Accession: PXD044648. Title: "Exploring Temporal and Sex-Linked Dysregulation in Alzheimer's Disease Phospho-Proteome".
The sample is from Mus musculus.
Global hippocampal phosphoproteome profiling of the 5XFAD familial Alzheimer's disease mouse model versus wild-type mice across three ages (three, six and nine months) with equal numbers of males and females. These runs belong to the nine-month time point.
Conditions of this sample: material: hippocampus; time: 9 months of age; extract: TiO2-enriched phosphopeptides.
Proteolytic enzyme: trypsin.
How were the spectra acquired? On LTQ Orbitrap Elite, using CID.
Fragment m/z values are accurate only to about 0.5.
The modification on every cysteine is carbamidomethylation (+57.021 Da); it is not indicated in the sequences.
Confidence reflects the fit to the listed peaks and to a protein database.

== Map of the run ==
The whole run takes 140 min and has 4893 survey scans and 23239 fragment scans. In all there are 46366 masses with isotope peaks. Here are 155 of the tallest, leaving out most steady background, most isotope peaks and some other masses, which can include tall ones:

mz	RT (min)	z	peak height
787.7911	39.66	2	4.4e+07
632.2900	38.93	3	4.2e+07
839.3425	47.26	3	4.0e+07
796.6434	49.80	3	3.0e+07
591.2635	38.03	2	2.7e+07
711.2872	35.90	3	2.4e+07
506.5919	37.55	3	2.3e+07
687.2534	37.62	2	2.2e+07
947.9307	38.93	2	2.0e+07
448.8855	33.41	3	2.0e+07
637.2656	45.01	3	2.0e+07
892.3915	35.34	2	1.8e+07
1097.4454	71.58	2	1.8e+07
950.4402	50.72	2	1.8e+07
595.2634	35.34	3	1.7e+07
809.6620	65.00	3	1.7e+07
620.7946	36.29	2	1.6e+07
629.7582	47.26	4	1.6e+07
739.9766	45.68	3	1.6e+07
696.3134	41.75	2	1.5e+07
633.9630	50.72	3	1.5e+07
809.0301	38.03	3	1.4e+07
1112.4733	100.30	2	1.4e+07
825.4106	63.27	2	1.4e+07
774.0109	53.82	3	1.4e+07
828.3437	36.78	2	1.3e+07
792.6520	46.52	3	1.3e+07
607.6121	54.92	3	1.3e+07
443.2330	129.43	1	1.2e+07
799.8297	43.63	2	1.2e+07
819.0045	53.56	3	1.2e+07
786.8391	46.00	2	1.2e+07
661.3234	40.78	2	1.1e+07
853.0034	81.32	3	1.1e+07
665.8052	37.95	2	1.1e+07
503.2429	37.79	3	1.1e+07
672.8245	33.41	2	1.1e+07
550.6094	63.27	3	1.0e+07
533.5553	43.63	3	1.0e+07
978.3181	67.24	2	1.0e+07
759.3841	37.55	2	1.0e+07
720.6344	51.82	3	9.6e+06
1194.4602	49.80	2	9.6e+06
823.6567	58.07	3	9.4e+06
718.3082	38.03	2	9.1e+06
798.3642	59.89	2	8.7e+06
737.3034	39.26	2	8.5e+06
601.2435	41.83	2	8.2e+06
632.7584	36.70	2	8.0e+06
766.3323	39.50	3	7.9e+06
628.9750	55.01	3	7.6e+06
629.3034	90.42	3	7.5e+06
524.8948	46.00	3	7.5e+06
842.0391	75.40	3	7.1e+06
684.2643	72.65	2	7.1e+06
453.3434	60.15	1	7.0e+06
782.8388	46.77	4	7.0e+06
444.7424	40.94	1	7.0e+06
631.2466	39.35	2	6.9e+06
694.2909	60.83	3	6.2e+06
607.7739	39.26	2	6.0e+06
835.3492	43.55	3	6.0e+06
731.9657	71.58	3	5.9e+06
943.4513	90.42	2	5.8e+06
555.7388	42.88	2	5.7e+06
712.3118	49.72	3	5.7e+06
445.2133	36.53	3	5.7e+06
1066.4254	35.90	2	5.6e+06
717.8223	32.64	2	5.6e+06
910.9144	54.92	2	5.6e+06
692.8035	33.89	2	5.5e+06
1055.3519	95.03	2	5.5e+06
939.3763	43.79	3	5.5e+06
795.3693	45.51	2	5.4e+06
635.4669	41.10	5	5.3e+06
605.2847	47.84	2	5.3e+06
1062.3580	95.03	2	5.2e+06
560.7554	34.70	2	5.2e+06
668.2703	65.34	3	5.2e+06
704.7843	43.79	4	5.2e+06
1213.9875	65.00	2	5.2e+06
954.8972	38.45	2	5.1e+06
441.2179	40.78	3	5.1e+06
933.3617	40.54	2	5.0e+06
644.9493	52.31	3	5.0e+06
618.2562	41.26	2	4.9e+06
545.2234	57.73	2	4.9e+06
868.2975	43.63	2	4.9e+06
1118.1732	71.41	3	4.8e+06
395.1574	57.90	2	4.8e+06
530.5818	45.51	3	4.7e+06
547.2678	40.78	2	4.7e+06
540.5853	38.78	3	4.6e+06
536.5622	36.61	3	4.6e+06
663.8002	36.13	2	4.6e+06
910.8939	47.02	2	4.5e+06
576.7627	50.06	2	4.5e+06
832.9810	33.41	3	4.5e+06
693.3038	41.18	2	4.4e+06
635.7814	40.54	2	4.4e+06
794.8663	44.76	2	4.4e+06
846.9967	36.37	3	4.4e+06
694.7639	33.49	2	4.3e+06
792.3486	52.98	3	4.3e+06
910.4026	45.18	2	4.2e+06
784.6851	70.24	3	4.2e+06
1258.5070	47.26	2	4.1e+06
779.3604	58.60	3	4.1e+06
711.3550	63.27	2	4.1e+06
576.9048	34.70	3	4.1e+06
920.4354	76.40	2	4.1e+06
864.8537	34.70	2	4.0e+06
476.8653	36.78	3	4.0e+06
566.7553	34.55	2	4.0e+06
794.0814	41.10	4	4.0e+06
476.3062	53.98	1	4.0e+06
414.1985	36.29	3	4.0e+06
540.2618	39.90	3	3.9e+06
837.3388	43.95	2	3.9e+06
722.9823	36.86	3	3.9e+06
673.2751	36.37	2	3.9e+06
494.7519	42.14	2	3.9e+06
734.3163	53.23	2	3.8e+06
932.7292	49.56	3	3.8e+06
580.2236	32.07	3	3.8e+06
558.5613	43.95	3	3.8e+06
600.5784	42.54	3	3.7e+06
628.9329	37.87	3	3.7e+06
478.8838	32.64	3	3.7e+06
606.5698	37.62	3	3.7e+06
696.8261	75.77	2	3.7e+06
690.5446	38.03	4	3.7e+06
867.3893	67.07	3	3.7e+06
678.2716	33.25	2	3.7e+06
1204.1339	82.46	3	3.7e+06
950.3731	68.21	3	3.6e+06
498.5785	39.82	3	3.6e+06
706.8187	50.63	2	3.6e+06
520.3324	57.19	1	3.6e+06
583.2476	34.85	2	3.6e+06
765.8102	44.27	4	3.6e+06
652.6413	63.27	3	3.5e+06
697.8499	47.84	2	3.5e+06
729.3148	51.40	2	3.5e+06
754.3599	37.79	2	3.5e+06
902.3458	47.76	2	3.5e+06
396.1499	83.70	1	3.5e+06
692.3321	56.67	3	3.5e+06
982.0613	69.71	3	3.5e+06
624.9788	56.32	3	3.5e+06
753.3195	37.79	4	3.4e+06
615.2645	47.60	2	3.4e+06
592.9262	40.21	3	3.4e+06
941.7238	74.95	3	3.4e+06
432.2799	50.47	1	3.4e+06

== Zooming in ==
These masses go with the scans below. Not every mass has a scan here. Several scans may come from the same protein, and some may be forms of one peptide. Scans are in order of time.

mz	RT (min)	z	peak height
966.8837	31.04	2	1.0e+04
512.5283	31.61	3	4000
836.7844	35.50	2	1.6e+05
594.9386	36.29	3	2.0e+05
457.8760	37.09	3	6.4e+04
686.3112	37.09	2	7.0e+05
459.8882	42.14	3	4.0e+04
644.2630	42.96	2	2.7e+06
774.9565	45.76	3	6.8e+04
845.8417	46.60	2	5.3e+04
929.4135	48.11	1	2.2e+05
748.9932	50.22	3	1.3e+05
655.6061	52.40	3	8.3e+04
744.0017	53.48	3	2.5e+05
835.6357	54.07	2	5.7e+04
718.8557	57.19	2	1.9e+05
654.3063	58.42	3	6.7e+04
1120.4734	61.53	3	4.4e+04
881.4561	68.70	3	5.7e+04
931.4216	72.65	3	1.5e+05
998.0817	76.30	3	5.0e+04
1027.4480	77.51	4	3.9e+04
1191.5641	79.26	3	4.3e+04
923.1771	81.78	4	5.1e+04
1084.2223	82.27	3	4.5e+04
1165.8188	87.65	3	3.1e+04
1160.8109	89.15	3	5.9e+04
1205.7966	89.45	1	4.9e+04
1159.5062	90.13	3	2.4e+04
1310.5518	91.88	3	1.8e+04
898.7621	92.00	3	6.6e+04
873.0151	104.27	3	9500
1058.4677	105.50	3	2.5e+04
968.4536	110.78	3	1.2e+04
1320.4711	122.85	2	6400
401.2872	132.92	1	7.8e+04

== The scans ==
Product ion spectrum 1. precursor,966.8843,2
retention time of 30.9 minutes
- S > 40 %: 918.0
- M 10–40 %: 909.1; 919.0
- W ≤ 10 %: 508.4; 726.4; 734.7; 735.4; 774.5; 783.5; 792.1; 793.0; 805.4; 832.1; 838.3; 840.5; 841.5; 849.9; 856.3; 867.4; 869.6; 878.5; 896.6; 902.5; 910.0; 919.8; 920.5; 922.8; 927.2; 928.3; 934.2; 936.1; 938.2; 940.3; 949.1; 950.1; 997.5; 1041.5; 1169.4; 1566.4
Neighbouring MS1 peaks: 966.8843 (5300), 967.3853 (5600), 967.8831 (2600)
Candidate peptides:
1. HDDGTQS[Phospho]DSENAGAHRR [50%]
2. HDDGTQSDS[Phospho]ENAGAHRR [30%]
3. HDDGT[Phospho]QSDSENAGAHRR [10%]
Labelled peaks, taking the likeliest candidate: 734.7 is y14-H3PO4++, 783.5 is y14++, 792.1 is y15-H3PO4++, 832.1 is y15-H2O++, 838.3 is b8-H3PO4, 918.0 is p-H3PO4++

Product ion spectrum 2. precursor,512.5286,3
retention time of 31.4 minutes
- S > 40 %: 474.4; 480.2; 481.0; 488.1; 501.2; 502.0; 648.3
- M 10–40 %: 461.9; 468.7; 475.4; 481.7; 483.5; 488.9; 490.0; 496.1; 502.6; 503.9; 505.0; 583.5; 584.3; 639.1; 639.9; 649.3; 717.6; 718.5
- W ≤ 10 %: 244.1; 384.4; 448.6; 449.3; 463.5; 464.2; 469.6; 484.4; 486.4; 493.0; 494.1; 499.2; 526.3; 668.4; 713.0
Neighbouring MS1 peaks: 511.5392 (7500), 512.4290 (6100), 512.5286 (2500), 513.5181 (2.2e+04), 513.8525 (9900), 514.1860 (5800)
Candidate peptides: not identified

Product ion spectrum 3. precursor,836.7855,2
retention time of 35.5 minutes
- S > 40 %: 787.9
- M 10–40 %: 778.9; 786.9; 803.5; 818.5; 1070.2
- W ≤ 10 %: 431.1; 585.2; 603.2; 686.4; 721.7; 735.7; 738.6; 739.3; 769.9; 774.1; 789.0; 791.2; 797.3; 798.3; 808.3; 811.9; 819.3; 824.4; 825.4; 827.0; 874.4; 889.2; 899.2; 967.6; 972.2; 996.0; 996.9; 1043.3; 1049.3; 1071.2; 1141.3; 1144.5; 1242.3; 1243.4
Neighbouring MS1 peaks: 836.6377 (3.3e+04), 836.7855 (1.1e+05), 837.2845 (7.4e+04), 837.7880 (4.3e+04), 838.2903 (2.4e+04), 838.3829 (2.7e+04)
Candidate peptides:
1. SDVETAT[Phospho]DSDTES[Phospho]R [40%]
2. SDVETAT[Phospho]DS[Phospho]DTESR [35%]
3. SDVETAT[Phospho]DSDT[Phospho]ESR [15%]
Labelled peaks, taking the likeliest candidate: 431.1 is b4, 585.2 is b6-H2O, 603.2 is b6, 735.7 is y12++, 774.1 is y6, 787.9 is p-H3PO4++, 791.2 is y7-H3PO4, 889.2 is y7, 899.2 is b8, 972.2 is y8-H3PO4, 1043.3 is y9-H3PO4, 1070.2 is y8, 1071.2 is y8 isotope, 1141.3 is y9, 1144.5 is y10-H3PO4, 1242.3 is y10, 1243.4 is y10 isotope

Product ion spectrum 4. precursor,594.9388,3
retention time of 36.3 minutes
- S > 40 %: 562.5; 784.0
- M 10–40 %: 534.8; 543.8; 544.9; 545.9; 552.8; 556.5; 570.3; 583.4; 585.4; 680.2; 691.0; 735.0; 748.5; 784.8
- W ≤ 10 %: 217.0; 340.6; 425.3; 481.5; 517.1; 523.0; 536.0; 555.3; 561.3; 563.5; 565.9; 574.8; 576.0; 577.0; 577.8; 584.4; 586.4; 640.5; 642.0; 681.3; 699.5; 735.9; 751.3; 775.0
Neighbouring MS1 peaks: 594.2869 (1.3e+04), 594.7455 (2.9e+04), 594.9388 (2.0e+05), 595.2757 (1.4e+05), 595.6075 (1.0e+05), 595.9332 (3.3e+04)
Candidate peptides:
1. SEADT[Phospho]LPRSGEQERK [50%]
2. SEADTLPRS[Phospho]GEQERK [40%]
Labelled peaks, taking the likeliest candidate: 523.0 is y13+++, 534.8 is y9-H2O++, 543.8 is y9++, 562.5 is p-H3PO4+++, 642.0 is y11-H3PO4++, 691.0 is y11++, 699.5 is y12-H3PO4++, 735.0 is y13-H3PO4++, 748.5 is y12++, 775.0 is y13-H2O++, 784.0 is y13++

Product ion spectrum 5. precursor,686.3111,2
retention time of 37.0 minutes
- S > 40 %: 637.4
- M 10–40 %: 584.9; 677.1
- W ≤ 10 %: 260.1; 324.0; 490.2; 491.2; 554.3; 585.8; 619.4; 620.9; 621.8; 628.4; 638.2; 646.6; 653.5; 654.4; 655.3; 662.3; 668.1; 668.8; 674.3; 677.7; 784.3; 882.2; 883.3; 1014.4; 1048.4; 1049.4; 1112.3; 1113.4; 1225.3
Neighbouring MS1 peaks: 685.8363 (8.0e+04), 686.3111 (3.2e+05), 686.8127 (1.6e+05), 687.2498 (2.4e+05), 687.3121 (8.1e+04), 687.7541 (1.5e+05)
Candidate peptides:
1. RS[Phospho]PTSTGDTELK [95%]
Labelled peaks: 260.1 is y2, 324.0 is b2, 490.2 is y4, 491.2 is y4 isotope, 637.4 is p-H3PO4++, 677.1 is p-H2O++, 784.3 is b8-H3PO4, 882.2 is b8, 883.3 is b8 isotope, 1014.4 is b10-H3PO4, 1048.4 is y10, 1049.4 is y10 isotope, 1112.3 is b10, 1113.4 is b10 isotope

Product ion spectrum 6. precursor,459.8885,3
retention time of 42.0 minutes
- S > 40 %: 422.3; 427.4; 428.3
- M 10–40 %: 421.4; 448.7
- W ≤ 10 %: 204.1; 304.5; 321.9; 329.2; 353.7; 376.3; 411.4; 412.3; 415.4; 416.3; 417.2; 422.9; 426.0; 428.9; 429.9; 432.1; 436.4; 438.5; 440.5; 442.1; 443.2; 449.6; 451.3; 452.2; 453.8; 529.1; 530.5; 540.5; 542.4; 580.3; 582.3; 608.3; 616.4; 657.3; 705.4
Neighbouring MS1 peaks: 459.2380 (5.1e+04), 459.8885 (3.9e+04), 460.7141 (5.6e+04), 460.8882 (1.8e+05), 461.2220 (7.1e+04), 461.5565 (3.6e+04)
Candidate peptides:
1. TLRGPS[Phospho]EGAQPGK [20%]
2. T[Phospho]LRGPSEGAQPGK [10%]
3. other [70%]
Labelled peaks, taking the likeliest candidate: 428.3 is b4, 616.4 is b12++

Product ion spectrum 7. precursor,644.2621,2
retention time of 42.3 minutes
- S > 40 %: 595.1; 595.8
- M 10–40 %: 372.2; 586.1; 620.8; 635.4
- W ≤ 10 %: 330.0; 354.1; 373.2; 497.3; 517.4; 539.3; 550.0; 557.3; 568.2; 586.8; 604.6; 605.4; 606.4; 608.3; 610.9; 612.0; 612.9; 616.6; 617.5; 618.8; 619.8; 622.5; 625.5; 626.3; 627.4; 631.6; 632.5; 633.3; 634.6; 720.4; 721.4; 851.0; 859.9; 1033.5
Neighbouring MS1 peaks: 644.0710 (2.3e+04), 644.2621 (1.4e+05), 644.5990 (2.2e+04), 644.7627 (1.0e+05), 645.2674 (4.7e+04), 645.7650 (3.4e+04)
Candidate peptides:
1. SS[Phospho]PSESPLM[Oxidation]EK [70%]
2. S[Phospho]SPSESPLM[Oxidation]EK [20%]
Labelled peaks, taking the likeliest candidate: 517.4 is y9++, 550.0 is b5-H2O, 557.3 is b6-H3PO4, 568.2 is b5, 595.1 is p-H3PO4++, 633.3 is y5, 635.4 is p-H2O++, 720.4 is y6, 721.4 is y6 isotope, 1033.5 is y9

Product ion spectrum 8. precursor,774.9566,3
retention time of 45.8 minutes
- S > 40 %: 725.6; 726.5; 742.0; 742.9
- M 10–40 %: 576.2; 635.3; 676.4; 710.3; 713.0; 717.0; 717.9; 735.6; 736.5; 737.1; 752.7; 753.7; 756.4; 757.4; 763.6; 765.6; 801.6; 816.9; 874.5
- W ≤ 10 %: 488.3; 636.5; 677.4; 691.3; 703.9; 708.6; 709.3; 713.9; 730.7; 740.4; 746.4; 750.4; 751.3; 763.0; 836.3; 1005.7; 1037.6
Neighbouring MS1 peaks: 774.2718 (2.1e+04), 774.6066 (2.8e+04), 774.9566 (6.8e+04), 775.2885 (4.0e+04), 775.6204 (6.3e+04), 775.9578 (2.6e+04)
Candidate peptides:
1. ACSAGEDPNGSDSSDS[Phospho]AFQNAR [15%]
2. ACSAGEDPNGSDSS[Phospho]DSAFQNAR [15%]
3. ACSAGEDPNGSDS[Phospho]SDSAFQNAR [15%]
4. ACSAGEDPNGS[Phospho]DSSDSAFQNAR [10%]
5. other [45%]
Labelled peaks, taking the likeliest candidate: 488.3 is y4, 576.2 is b6, 635.3 is y5, 636.5 is y5 isotope, 691.3 is b7, 725.6 is b15++, 742.0 is p-H3PO4+++, 816.9 is y15++, 874.5 is y16++, 1037.6 is y20-H2O++

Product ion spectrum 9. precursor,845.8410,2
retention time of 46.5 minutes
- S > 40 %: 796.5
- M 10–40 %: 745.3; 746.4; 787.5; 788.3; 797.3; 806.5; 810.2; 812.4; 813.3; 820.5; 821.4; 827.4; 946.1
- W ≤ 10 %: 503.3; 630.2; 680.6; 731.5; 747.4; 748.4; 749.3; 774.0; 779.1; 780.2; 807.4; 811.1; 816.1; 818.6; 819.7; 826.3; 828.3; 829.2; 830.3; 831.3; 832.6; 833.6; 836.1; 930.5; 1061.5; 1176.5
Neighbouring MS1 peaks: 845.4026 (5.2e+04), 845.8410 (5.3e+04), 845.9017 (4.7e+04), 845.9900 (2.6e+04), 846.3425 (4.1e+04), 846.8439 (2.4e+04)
Candidate peptides:
1. S[Phospho]M[Oxidation]SLDMGQPSQANTK [65%]
2. SM[Oxidation]S[Phospho]LDMGQPSQANTK [25%]
Labelled peaks, taking the likeliest candidate: 745.3 is y7, 746.4 is y7 isotope, 796.5 is p-H3PO4++, 930.5 is y9, 946.1 is b8, 1061.5 is y10, 1176.5 is y11

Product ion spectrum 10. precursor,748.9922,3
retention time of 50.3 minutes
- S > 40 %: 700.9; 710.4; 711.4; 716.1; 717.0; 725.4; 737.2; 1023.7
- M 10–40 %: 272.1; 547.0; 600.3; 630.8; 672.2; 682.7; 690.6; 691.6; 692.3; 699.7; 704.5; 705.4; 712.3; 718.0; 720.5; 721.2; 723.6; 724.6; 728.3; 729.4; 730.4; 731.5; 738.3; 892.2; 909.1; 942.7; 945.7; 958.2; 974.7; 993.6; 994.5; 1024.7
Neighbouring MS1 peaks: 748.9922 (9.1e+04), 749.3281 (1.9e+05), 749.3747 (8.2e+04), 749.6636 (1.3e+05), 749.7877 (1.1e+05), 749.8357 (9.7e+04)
Candidate peptides:
1. IPDS[Phospho]THAQLESSSSSFESQK [15%]
2. IPDSTHAQLESS[Phospho]SSSFESQK [15%]
3. IPDSTHAQLES[Phospho]SSSSFESQK [15%]
4. IPDSTHAQLESSSS[Phospho]SFESQK [10%]
5. other [45%]
Labelled peaks, taking the likeliest candidate: 716.1 is p-H3PO4+++, 725.4 is y6, 942.7 is b17++

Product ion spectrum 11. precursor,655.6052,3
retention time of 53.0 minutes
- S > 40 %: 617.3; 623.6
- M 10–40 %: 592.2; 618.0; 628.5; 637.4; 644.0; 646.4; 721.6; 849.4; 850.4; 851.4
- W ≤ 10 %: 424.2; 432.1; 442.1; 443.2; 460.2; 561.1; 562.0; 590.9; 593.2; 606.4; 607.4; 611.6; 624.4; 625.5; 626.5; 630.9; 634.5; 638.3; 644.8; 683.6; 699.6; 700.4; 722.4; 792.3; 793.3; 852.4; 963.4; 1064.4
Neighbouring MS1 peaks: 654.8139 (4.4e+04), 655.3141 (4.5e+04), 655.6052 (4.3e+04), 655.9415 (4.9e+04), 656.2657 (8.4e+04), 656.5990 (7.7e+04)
Candidate peptides:
1. QNS[Phospho]LEYM[Oxidation]DQNDDRLK [55%]
2. other [45%]
Labelled peaks: 611.6 is b10-H3PO4++, 646.4 is y5, 721.6 is y11++

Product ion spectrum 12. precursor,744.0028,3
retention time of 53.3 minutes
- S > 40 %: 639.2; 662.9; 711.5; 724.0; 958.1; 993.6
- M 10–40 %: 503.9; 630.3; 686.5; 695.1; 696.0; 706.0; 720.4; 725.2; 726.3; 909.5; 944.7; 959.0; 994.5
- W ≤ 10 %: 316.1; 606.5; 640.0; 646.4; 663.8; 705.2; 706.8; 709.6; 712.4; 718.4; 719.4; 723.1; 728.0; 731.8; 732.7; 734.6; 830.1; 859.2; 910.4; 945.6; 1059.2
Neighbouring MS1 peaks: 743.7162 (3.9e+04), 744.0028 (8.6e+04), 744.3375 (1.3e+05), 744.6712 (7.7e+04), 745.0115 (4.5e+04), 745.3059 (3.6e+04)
Candidate peptides:
1. IMAPPERDM[Oxidation]S[Phospho]PPEGDVAPPK [99%]
Labelled peaks: 316.1 is b3, 503.9 is y10++, 606.5 is y17-H3PO4+++ or y16+++, 639.2 is b6 or y17+++, 662.9 is y18+++, 711.5 is p-H3PO4+++, 718.4 is y13++, 909.5 is y9 or y16++, 944.7 is y18-H3PO4++ or b18-H3PO4++, 958.1 is y17++, 993.6 is y18++ or b19-H3PO4++, 1059.2 is y19++

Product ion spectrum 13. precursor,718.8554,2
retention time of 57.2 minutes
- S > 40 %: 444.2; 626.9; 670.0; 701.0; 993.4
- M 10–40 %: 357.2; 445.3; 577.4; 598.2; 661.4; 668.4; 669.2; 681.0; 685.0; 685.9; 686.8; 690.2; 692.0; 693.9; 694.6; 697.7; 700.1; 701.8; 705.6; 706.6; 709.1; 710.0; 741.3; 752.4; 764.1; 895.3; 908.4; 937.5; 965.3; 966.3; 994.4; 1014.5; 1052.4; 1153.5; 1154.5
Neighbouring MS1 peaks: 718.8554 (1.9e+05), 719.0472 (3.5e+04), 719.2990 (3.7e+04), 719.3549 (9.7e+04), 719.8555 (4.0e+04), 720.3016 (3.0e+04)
Candidate peptides:
1. ALVTSGS[Phospho]PAESPLK [99%]
Labelled peaks: 357.2 is y3, 444.2 is y4, 445.3 is y4 isotope, 577.4 is y11++, 598.2 is b7-H3PO4, 626.9 is y12++, 670.0 is p-H3PO4++, 710.0 is p-H2O++, 741.3 is y7, 908.4 is y8, 965.3 is y9, 966.3 is y9 isotope, 993.4 is b10, 994.4 is b10 isotope, 1052.4 is y10, 1153.5 is y11

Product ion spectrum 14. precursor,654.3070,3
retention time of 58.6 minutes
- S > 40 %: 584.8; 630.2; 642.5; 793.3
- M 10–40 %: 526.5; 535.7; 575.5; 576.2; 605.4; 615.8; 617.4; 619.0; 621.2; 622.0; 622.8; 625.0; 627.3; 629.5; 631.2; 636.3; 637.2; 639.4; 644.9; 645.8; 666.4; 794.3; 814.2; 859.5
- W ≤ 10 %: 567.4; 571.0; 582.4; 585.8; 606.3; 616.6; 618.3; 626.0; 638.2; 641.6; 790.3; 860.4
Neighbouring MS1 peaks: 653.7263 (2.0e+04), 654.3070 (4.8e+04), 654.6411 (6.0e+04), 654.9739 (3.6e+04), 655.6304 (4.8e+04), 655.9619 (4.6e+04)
Candidate peptides:
1. VRS[Phospho]PPSYSTLYPSSDPK [30%]
2. VRSPPSYS[Phospho]TLYPSSDPK [20%]
3. VRSPPS[Phospho]YSTLYPSSDPK [15%]
4. VRSPPSYST[Phospho]LYPSSDPK [5%]
5. other [30%]
Labelled peaks, taking the likeliest candidate: 584.8 is b10++, 617.4 is b11-H3PO4++ or b5, 629.5 is y11++, 630.2 is y6, 631.2 is y6 isotope, 793.3 is y7, 794.3 is y7 isotope

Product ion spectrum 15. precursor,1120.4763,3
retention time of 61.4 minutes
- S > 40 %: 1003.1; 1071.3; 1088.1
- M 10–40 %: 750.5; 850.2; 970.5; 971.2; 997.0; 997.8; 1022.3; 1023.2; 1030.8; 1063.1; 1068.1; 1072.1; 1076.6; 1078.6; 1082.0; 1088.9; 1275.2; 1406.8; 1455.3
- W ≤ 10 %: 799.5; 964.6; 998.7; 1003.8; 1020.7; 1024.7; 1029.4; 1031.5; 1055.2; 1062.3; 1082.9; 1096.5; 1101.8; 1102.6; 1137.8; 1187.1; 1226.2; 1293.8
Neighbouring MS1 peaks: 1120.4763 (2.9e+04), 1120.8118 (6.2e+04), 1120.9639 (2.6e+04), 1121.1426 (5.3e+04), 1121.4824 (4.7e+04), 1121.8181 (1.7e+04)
Candidate peptides:
1. GDT[Phospho]PPPETITDTNLETPSDTERQDQS[Phospho]VQK [35%]
2. GDT[Phospho]PPPETITDTNLETPS[Phospho]DTERQDQSVQK [20%]
3. GDT[Phospho]PPPETITDTNLET[Phospho]PSDTERQDQSVQK [20%]
4. GDT[Phospho]PPPETITDTNLETPSDT[Phospho]ERQDQSVQK [10%]
5. other [15%]
Labelled peaks, taking the likeliest candidate: 750.5 is y13-H3PO4++, 799.5 is y13++, 850.2 is y14++, 970.5 is y8-H3PO4 or y25+++, 971.2 is y16++, 1003.1 is y26+++, 1029.4 is y18-H3PO4++, 1031.5 is b19++, 1063.1 is y27+++, 1078.6 is y18++, 1082.0 is b20++, 1088.1 is p-H3PO4+++, 1101.8 is y28+++, 1293.8 is y22++, 1406.8 is y24++, 1455.3 is y25++

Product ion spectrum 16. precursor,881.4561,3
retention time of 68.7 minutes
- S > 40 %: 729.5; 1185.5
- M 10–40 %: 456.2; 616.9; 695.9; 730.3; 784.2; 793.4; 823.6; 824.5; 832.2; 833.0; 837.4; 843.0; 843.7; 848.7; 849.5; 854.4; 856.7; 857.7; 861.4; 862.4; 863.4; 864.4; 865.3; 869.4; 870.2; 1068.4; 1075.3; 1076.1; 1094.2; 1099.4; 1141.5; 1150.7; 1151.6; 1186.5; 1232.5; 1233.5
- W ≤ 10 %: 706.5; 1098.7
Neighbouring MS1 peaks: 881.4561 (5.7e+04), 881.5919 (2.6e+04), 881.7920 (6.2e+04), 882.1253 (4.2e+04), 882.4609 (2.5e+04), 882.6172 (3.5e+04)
Candidate peptides:
1. LLEHAEPAPVQPQPSS[Phospho]PQTVLPVK [70%]
2. LLEHAEPAPVQPQPS[Phospho]SPQTVLPVK [15%]
3. LLEHAEPAPVQPQPSSPQT[Phospho]VLPVK [5%]
Labelled peaks, taking the likeliest candidate: 456.2 is y4, 616.9 is y11++, 729.5 is y13++, 793.4 is y14++, 843.0 is y15++, 848.7 is p-H3PO4+++, 861.4 is b8, 862.4 is b8 isotope, 863.4 is y8-H2O, 864.4 is y8-NH3, 1094.2 is b20++, 1141.5 is b21-H2O++, 1150.7 is b21++, 1185.5 is b11, 1186.5 is b11 isotope, 1232.5 is y11, 1233.5 is y11 isotope

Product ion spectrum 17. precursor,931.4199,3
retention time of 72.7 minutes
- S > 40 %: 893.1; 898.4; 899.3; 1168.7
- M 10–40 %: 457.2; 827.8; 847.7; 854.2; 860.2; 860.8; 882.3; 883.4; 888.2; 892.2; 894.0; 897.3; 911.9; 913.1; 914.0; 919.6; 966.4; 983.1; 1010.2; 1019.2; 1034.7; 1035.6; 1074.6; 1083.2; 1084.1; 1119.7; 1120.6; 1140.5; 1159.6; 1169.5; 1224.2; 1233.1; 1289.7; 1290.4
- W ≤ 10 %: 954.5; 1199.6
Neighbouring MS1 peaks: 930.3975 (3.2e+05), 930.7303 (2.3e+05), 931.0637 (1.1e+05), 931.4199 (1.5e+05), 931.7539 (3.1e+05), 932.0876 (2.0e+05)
Candidate peptides:
1. LTLEGLEEDEDDDDDKVS[Phospho]PTVLHK [75%]
2. LTLEGLEEDEDDDDDKVSPT[Phospho]VLHK [10%]
Labelled peaks, taking the likeliest candidate: 457.2 is b4, 860.2 is y22+++, 897.3 is y15++, 898.4 is p-H3PO4+++, 954.5 is y16++, 966.4 is b17++, 1019.2 is y17++, 1034.7 is y18-H3PO4++, 1074.6 is y18-H2O++, 1119.7 is y20-H3PO4++, 1159.6 is y20-H2O++, 1168.7 is y20++, 1224.2 is y21-H2O++, 1233.1 is y21++, 1289.7 is y22++

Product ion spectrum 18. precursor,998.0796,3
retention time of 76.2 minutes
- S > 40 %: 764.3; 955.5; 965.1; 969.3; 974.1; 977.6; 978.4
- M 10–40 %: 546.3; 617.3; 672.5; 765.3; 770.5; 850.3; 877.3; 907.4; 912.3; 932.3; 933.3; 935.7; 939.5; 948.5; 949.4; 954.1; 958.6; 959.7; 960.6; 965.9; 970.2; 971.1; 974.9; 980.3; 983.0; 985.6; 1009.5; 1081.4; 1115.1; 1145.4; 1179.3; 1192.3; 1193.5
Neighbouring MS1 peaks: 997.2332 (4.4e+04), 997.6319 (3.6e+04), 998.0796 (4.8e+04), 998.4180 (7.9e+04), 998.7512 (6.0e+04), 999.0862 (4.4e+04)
Candidate peptides:
1. QEPLGS[Phospho]DSEGVNCLAYDEAIM[Oxidation]AQQDR [50%]
2. QEPLGSDS[Phospho]EGVNCLAYDEAIM[Oxidation]AQQDR [35%]
Labelled peaks, taking the likeliest candidate: 546.3 is y4, 617.3 is y5, 764.3 is y6, 765.3 is y6 isotope, 770.5 is y13++ or b15-H3PO4++, 850.3 is y14++, 877.3 is y7, 907.4 is y15++, 948.5 is y8, 949.4 is y8 isotope, 958.6 is b17++, 965.1 is p-H3PO4+++, 974.1 is b18-H3PO4++, 985.6 is y17++, 1009.5 is b19-H3PO4++, 1081.4 is b11-H3PO4, 1115.1 is b20++, 1179.3 is b11

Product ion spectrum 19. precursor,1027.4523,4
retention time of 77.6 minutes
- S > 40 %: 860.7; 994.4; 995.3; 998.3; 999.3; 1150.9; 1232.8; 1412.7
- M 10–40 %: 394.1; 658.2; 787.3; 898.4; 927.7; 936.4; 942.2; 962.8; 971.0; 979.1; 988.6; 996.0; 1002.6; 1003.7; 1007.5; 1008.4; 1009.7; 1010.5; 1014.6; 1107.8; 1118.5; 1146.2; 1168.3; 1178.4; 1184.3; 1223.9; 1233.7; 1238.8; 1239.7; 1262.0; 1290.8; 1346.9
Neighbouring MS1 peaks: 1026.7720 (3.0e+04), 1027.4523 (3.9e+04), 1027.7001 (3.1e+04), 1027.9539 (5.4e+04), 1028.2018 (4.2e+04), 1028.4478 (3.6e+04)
Candidate peptides:
1. IRQPSIDLTDDDQTSSVPHSAISDIMS[Phospho]SDQETYSCK [30%]
2. IRQPSIDLTDDDQTSSVPHSAISDIMSS[Phospho]DQETYSCK [25%]
3. IRQPSIDLTDDDQTSSVPHSAIS[Phospho]DIMSSDQETYSCK [10%]
4. IRQPSIDLTDDDQTSSVPHS[Phospho]AISDIMSSDQETYSCK [10%]
5. other [25%]
Labelled peaks, taking the likeliest candidate: 394.1 is y3, 658.2 is y5, 787.3 is y6, 860.7 is b24+++, 898.4 is b25+++ or y7-NH3, 927.7 is b17-H2O++, 936.4 is b17++, 942.2 is b26+++, 1007.5 is b9-NH3, 1107.8 is b30+++, 1118.5 is y19++, 1150.9 is b31+++, 1168.3 is y20++, 1184.3 is b32+++, 1223.9 is b23-H2O++, 1232.8 is b23++, 1238.8 is b33+++, 1346.9 is b25++, 1412.7 is b26++

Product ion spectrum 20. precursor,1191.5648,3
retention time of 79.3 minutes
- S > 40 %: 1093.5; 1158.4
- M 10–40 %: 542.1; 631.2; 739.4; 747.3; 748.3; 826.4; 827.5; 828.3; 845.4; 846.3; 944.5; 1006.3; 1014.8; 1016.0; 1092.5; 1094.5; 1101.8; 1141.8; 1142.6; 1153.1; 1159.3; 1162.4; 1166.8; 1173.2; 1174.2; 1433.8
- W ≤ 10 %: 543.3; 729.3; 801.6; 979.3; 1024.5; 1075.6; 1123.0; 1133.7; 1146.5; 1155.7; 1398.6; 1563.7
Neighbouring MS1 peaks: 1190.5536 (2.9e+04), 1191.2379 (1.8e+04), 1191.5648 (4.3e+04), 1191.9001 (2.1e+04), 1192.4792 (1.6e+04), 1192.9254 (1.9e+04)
Candidate peptides:
1. LPNTPKPCWGNS[Phospho]FRTPIQEEHTDAHFTLAK [20%]
2. SSPGLYTAPVQDSLQPTAVS[Phospho]PTYSSDISPVSPSR via the M+1 peak [5%]
3. SS[Phospho]PGLYTAPVQDSLQPTAVSPTYSSDISPVSPSR via the M+1 peak [5%]
4. other [70%]
Labelled peaks, taking the likeliest candidate: 748.3 is b7, 1024.5 is b17++, 1133.7 is b10-H2O, 1158.4 is p-H3PO4+++, 1398.6 is y12

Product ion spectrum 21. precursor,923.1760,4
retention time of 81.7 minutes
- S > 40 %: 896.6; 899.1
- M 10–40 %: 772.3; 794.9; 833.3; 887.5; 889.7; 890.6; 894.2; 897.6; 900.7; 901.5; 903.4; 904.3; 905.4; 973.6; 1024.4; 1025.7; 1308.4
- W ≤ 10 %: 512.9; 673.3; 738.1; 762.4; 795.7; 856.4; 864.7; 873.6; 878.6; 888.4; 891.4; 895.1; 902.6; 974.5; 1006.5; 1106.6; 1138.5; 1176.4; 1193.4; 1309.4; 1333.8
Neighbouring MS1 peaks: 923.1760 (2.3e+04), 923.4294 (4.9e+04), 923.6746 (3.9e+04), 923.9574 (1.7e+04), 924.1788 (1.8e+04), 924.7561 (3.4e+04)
Candidate peptides:
1. RAEETGMSSEDDGLPRS[Phospho]PPEMSLLHDVGPGTTIK [85%]
2. other [15%]
Labelled peaks: 512.9 is y10++, 673.3 is y7, 738.1 is y20+++, 772.3 is y8, 794.9 is y22+++, 833.3 is y23+++, 887.5 is y9, 888.4 is y9 isotope, 889.7 is b24+++, 896.6 is y17++, 899.1 is p-H3PO4++++, 900.7 is b17-H3PO4++, 973.6 is b26+++, 1006.5 is b27+++ or y10-H2O, 1024.4 is y10, 1025.7 is b28+++, 1106.6 is y20++, 1176.4 is b11-NH3, 1193.4 is b11, 1308.4 is b12, 1309.4 is b12 isotope, 1333.8 is b24++

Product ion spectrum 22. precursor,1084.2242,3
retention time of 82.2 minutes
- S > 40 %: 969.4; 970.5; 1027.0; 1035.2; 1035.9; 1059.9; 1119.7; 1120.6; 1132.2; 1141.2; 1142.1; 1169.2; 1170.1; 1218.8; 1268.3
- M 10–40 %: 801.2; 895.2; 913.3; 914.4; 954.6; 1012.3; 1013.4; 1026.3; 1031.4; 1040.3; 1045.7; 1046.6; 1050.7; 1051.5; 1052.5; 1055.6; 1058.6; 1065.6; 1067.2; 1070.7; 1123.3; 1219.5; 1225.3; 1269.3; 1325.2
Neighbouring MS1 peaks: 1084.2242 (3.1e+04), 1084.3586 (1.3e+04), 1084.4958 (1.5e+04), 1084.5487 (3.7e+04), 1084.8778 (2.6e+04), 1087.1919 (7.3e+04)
Candidate peptides:
1. EEELTLVVVPRPEGVGTESSTAPAPS[Phospho]PPVPK via the M+1 peak [75%]
2. other [25%]
Labelled peaks: 801.2 is y7, 895.2 is b8-H2O or y19-H3PO4++, 913.3 is b8, 969.4 is y9, 970.5 is y9 isotope, 1012.3 is b9, 1013.4 is b9 isotope, 1040.3 is y10, 1051.5 is p-H3PO4+++, 1070.7 is y21++ or y22-H3PO4++, 1119.7 is y22++, 1123.3 is y11-H2O, 1141.2 is y11 or b22++, 1169.2 is y23++, 1218.8 is y24++, 1225.3 is b24++, 1268.3 is y25++

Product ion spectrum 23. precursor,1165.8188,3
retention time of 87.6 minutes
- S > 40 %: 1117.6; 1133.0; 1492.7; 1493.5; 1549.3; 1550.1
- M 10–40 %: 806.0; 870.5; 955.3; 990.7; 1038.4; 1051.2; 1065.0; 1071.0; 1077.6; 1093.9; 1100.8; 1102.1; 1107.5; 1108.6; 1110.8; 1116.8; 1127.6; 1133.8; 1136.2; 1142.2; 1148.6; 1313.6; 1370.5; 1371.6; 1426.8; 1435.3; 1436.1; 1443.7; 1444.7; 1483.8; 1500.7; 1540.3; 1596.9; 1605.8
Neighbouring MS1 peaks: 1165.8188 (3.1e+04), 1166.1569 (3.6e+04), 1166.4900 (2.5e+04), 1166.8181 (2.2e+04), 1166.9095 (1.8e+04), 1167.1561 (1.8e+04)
Candidate peptides:
1. DGLLLDEDEEEEEAAES[Phospho]EEDDNLSSVLHQR [55%]
2. DGLLLDEDEEEEEAAESEEDDNLS[Phospho]SVLHQR [20%]
3. DGLLLDEDEEEEEAAESEEDDNLSS[Phospho]VLHQR [15%]
Labelled peaks, taking the likeliest candidate: 806.0 is y14-H3PO4++, 870.5 is y15-H3PO4++, 955.3 is y16++, 990.7 is y17++, 1071.0 is y27+++, 1108.6 is y28+++, 1127.6 is y29+++, 1133.0 is p-H3PO4+++, 1370.5 is y23++, 1435.3 is y24++, 1443.7 is y25-H3PO4++, 1483.8 is y25-H2O++, 1492.7 is y25++, 1540.3 is y26-H2O++, 1549.3 is y26++, 1605.8 is y27++

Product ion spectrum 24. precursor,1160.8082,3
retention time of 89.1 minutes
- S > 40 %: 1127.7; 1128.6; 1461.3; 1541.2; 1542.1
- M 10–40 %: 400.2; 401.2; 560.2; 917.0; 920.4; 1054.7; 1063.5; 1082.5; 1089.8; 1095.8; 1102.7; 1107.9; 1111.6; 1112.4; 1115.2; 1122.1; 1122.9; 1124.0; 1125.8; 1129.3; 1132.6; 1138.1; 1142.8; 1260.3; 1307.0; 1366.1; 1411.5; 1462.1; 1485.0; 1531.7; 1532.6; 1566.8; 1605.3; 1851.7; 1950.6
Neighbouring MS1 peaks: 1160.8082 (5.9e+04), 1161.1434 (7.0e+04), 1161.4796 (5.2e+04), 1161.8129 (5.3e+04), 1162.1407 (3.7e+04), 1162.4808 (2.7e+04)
Candidate peptides:
1. TFTPLPEFEQDEDDGEVTEDS[Phospho]DEDFIQPR [40%]
2. TFTPLPEFEQDEDDGEVT[Phospho]EDSDEDFIQPR [10%]
3. TFT[Phospho]PLPEFEQDEDDGEVTEDSDEDFIQPR [5%]
4. other [45%]
Labelled peaks, taking the likeliest candidate: 400.2 is y3, 560.2 is b5, 917.0 is b16-H2O++, 1128.6 is p-H3PO4+++, 1461.3 is y24++, 1485.0 is b25++, 1531.7 is y12 or b13-H2O, 1541.2 is b26++, 1605.3 is b27++

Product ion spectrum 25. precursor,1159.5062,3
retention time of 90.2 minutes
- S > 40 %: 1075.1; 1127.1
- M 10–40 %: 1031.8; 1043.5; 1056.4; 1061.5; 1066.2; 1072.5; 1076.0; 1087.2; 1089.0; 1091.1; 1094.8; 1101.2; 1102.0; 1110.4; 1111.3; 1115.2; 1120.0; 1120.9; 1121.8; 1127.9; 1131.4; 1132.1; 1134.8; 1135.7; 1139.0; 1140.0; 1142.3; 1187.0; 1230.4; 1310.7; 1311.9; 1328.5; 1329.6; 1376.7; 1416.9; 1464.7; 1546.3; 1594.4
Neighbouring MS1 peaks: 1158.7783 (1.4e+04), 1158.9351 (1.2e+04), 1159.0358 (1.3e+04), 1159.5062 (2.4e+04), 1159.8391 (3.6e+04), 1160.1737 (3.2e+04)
Candidate peptides:
1. SQSVS[Phospho]PTSFLTISNEGSEESPCSADDLLADPR [35%]
2. SQS[Phospho]VSPTSFLTISNEGSEESPCSADDLLADPR [10%]
3. S[Phospho]QSVSPTSFLTISNEGSEESPCSADDLLADPR [5%]
4. SQSVSPTS[Phospho]FLTISNEGSEESPCSADDLLADPR [5%]
5. other [45%]
Labelled peaks, taking the likeliest candidate: 1031.8 is y19++, 1072.5 is y10, 1075.1 is y20++, 1127.1 is p-H3PO4+++, 1131.4 is y21++, 1310.7 is b12-H2O, 1328.5 is b12, 1594.4 is b30-H2O++

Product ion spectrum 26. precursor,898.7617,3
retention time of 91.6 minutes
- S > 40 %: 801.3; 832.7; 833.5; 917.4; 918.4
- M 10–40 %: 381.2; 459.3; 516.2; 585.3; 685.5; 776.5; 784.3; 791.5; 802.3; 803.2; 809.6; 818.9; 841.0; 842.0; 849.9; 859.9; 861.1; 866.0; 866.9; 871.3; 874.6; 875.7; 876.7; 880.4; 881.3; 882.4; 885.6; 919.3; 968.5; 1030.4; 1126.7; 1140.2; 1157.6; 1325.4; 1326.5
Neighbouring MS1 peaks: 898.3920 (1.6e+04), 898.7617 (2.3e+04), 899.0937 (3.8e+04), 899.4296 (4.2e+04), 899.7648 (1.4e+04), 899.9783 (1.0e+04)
Candidate peptides:
1. GIPLPTGDT[Phospho]S[Phospho]PEPELLPGDPLPPPK [30%]
2. GIPLPT[Phospho]GDTS[Phospho]PEPELLPGDPLPPPK [25%]
3. other [45%]
Labelled peaks, taking the likeliest candidate: 381.2 is b4, 459.3 is y9++, 685.5 is y13++, 776.5 is b14++, 784.3 is b15-H3PO4++, 832.7 is b15++, 880.4 is b16-H2O++, 917.4 is y9, 918.4 is y9 isotope, 1030.4 is y10 or y18++, 1126.7 is y11-NH3, 1157.6 is y21++, 1325.4 is b12

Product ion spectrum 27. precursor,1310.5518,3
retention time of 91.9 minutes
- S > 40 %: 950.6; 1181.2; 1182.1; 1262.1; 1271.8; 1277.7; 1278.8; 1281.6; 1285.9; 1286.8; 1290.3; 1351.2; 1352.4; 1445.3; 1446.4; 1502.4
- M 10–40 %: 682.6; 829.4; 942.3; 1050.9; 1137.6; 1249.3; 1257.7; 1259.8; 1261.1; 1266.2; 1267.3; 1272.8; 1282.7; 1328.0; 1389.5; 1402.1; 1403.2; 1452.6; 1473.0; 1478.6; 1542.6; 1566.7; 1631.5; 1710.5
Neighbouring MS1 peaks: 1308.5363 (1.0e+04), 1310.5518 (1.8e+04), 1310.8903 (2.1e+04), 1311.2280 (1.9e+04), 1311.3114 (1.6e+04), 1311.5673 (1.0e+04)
Candidate peptides:
1. S[Phospho]QEDEEEISTSPGVSEFVSDAFDTCSLN[Deamidated]QEDLRK [65%]
2. S[Phospho]QEDEEEISTSPGVSEFVSDAFDTCSLNQ[Deamidated]EDLRK [15%]
3. S[Phospho]QEDEEEISTSPGVSEFVSDAFDTCSLNQEDLRK via the M+1 peak [5%]
Labelled peaks, taking the likeliest candidate: 829.4 is b7-H3PO4, 942.3 is b8-H3PO4, 950.6 is y16++, 1259.8 is y22++, 1277.7 is p-H3PO4+++, 1402.1 is y25++, 1502.4 is y27++, 1566.7 is y28++, 1631.5 is y29++

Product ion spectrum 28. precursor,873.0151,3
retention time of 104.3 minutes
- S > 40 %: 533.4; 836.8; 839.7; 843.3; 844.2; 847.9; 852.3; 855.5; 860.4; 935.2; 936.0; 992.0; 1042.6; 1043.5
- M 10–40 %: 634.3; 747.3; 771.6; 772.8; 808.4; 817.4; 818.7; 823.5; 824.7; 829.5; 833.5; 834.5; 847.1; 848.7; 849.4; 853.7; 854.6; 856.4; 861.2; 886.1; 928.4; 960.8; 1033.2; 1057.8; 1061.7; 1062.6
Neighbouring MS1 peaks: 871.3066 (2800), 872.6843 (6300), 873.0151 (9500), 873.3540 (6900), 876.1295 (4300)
Candidate peptides: unassigned

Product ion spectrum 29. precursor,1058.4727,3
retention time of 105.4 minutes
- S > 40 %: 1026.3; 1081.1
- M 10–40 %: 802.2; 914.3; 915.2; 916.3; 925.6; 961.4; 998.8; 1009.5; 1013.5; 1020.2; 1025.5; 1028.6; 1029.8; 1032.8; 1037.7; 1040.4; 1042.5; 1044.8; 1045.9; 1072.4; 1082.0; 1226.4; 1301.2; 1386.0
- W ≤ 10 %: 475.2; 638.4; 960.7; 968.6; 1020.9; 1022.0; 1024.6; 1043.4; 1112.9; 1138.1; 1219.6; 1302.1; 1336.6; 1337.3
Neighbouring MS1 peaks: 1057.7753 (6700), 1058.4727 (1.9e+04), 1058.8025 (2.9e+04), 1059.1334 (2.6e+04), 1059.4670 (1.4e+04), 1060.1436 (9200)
Candidate peptides:
1. [Acetyl]-SES[Phospho]EDDDIPQLSSHTLAALQEFYAEQK [55%]
2. [Acetyl]-S[Phospho]ESEDDDIPQLSSHTLAALQEFYAEQK [35%]
Labelled peaks, taking the likeliest candidate: 475.2 is y4, 638.4 is y5, 802.2 is b7-H3PO4, 914.3 is y7, 915.2 is b8-H3PO4, 916.3 is b8-H3PO4 isotope, 925.6 is b17-H3PO4++, 968.6 is y17++, 1026.3 is p-H3PO4+++, 1032.8 is y18++, 1042.5 is y8, 1043.4 is y8 isotope, 1081.1 is y19++, 1138.1 is y20++, 1219.6 is b22-H3PO4++, 1226.4 is y10, 1301.2 is b23-H3PO4++ or y23-H2O++, 1336.6 is b24-H3PO4++, 1386.0 is b24++

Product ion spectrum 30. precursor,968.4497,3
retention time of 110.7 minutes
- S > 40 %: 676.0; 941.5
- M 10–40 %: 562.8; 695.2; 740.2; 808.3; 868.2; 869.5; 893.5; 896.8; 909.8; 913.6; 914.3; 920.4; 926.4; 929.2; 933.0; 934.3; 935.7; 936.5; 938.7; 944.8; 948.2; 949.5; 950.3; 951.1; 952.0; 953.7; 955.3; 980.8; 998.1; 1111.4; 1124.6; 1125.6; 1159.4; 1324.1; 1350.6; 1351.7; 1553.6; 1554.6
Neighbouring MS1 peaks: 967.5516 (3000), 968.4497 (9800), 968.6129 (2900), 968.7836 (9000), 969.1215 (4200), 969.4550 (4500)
Candidate peptides:
1. ASS[Phospho]PPYGALEEELEPEPSAFSFLSLR [75%]
2. AS[Phospho]SPPYGALEEELEPEPSAFSFLSLR [15%]
Labelled peaks, taking the likeliest candidate: 562.8 is y10++, 676.0 is y12++, 740.2 is b7, 869.5 is y7, 926.4 is y16++, 935.7 is p-H3PO4+++, 938.7 is b17++, 1111.4 is y20++, 1124.6 is y10, 1125.6 is y10 isotope, 1159.4 is b22-H3PO4++, 1324.1 is y24-H3PO4++, 1350.6 is y12, 1351.7 is y12 isotope, 1553.6 is b14, 1554.6 is b14 isotope

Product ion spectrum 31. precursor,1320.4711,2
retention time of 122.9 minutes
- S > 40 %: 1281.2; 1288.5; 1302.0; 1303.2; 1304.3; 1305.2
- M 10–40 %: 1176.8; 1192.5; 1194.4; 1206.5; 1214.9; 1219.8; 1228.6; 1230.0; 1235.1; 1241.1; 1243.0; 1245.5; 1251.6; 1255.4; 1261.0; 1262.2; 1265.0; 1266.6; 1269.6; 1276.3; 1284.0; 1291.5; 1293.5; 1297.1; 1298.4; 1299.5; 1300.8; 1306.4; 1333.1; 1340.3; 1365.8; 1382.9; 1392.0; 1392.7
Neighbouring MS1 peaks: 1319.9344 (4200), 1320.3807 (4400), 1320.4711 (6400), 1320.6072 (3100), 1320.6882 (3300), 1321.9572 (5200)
Candidate peptides: unassigned

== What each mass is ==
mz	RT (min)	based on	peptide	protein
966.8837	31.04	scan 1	HDDGTQS[Phospho]DSENAGAHRR (site uncertain)	Cep170
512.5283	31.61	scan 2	unknown	-
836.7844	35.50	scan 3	SDVETAT[Phospho]DSDTES[Phospho]R (site uncertain)	Dlgap2
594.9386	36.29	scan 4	SEADT[Phospho]LPRSGEQERK (site uncertain)	Hepacam
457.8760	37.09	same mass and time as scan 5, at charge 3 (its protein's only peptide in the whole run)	RS[Phospho]PTSTGDTELK	Mark4 (rests on one peptide)
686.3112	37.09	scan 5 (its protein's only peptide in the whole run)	RS[Phospho]PTSTGDTELK	Mark4 (rests on one peptide)
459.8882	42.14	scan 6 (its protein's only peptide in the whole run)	TLRGPS[Phospho]EGAQPGK (only a guess)	Aff1, if the peptide is right (rests on one peptide)
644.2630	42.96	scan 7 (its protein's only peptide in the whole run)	SS[Phospho]PSESPLM[Oxidation]EK (site uncertain)	Slc20a1 (rests on one peptide)
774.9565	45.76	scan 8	ACSAGEDPNGSDSSDS[Phospho]AFQNAR (only a guess)	Prickle2, if the peptide is right
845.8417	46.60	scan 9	S[Phospho]M[Oxidation]SLDMGQPSQANTK (site uncertain)	Nf1
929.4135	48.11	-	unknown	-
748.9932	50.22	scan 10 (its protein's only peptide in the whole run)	IPDS[Phospho]THAQLESSSSSFESQK (only a guess)	Rims2, if the peptide is right (rests on one peptide)
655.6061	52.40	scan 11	QNS[Phospho]LEYM[Oxidation]DQNDDRLK (uncertain)	Hepacam, if the peptide is right
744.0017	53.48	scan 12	IMAPPERDM[Oxidation]S[Phospho]PPEGDVAPPK	Cracdl
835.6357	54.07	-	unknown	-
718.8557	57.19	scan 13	ALVTSGS[Phospho]PAESPLK	Cracdl
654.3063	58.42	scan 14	VRS[Phospho]PPSYSTLYPSSDPK (only a guess)	Synpo, if the peptide is right
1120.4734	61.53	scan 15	GDT[Phospho]PPPETITDTNLETPSDTERQDQS[Phospho]VQK (site uncertain)	Cracdl
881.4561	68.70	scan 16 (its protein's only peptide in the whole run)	LLEHAEPAPVQPQPSS[Phospho]PQTVLPVK (site uncertain)	Ube3b (rests on one peptide)
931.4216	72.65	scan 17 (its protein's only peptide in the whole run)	LTLEGLEEDEDDDDDKVS[Phospho]PTVLHK (site uncertain)	Gpcpd1 (rests on one peptide)
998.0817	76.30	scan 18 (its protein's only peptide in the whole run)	QEPLGS[Phospho]DSEGVNCLAYDEAIM[Oxidation]AQQDR (site uncertain)	Otub1 (rests on one peptide)
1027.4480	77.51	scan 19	IRQPSIDLTDDDQTSSVPHSAISDIMS[Phospho]SDQETYSCK (only a guess)	Cep170, if the peptide is right
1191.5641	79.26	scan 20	LPNTPKPCWGNS[Phospho]FRTPIQEEHTDAHFTLAK (only a guess)	-
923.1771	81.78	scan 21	RAEETGMSSEDDGLPRS[Phospho]PPEMSLLHDVGPGTTIK	Cracdl
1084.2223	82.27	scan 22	EEELTLVVVPRPEGVGTESSTAPAPS[Phospho]PPVPK via the M+1 peak (uncertain)	Cracdl, if the peptide is right
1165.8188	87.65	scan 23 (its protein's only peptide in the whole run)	DGLLLDEDEEEEEAAES[Phospho]EEDDNLSSVLHQR (site uncertain)	Abcc8 (rests on one peptide)
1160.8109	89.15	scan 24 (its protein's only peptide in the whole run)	TFTPLPEFEQDEDDGEVTEDS[Phospho]DEDFIQPR (only a guess)	Trim33, if the peptide is right (rests on one peptide)
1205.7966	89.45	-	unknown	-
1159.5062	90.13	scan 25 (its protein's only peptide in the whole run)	SQSVS[Phospho]PTSFLTISNEGSEESPCSADDLLADPR (only a guess)	Fam117b, if the peptide is right (rests on one peptide)
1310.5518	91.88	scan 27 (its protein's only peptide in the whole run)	S[Phospho]QEDEEEISTSPGVSEFVSDAFDTCSLN[Deamidated]QEDLRK (uncertain)	Syap1 (rests on one peptide)
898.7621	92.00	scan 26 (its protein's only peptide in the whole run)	GIPLPTGDT[Phospho]S[Phospho]PEPELLPGDPLPPPK (only a guess)	Eif3g, if the peptide is right (rests on one peptide)
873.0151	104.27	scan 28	unknown	-
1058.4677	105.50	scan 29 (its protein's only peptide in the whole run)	[Acetyl]-SES[Phospho]EDDDIPQLSSHTLAALQEFYAEQK (site uncertain)	Eef1akmt1 (rests on one peptide)
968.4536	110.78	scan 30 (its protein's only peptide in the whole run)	ASS[Phospho]PPYGALEEELEPEPSAFSFLSLR (site uncertain)	Spata2l (rests on one peptide)
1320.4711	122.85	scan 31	unknown	-
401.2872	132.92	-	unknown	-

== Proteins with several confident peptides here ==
- Scans 12, 13, 15 and 21: 4 peptides of Capping protein inhibiting regulator of actin like (Cracdl, E9Q3M9). These scans cover residues 146-179, 498-517, 658-686 and 724-737 of its 1175 residues. Scan 22 may belong here too.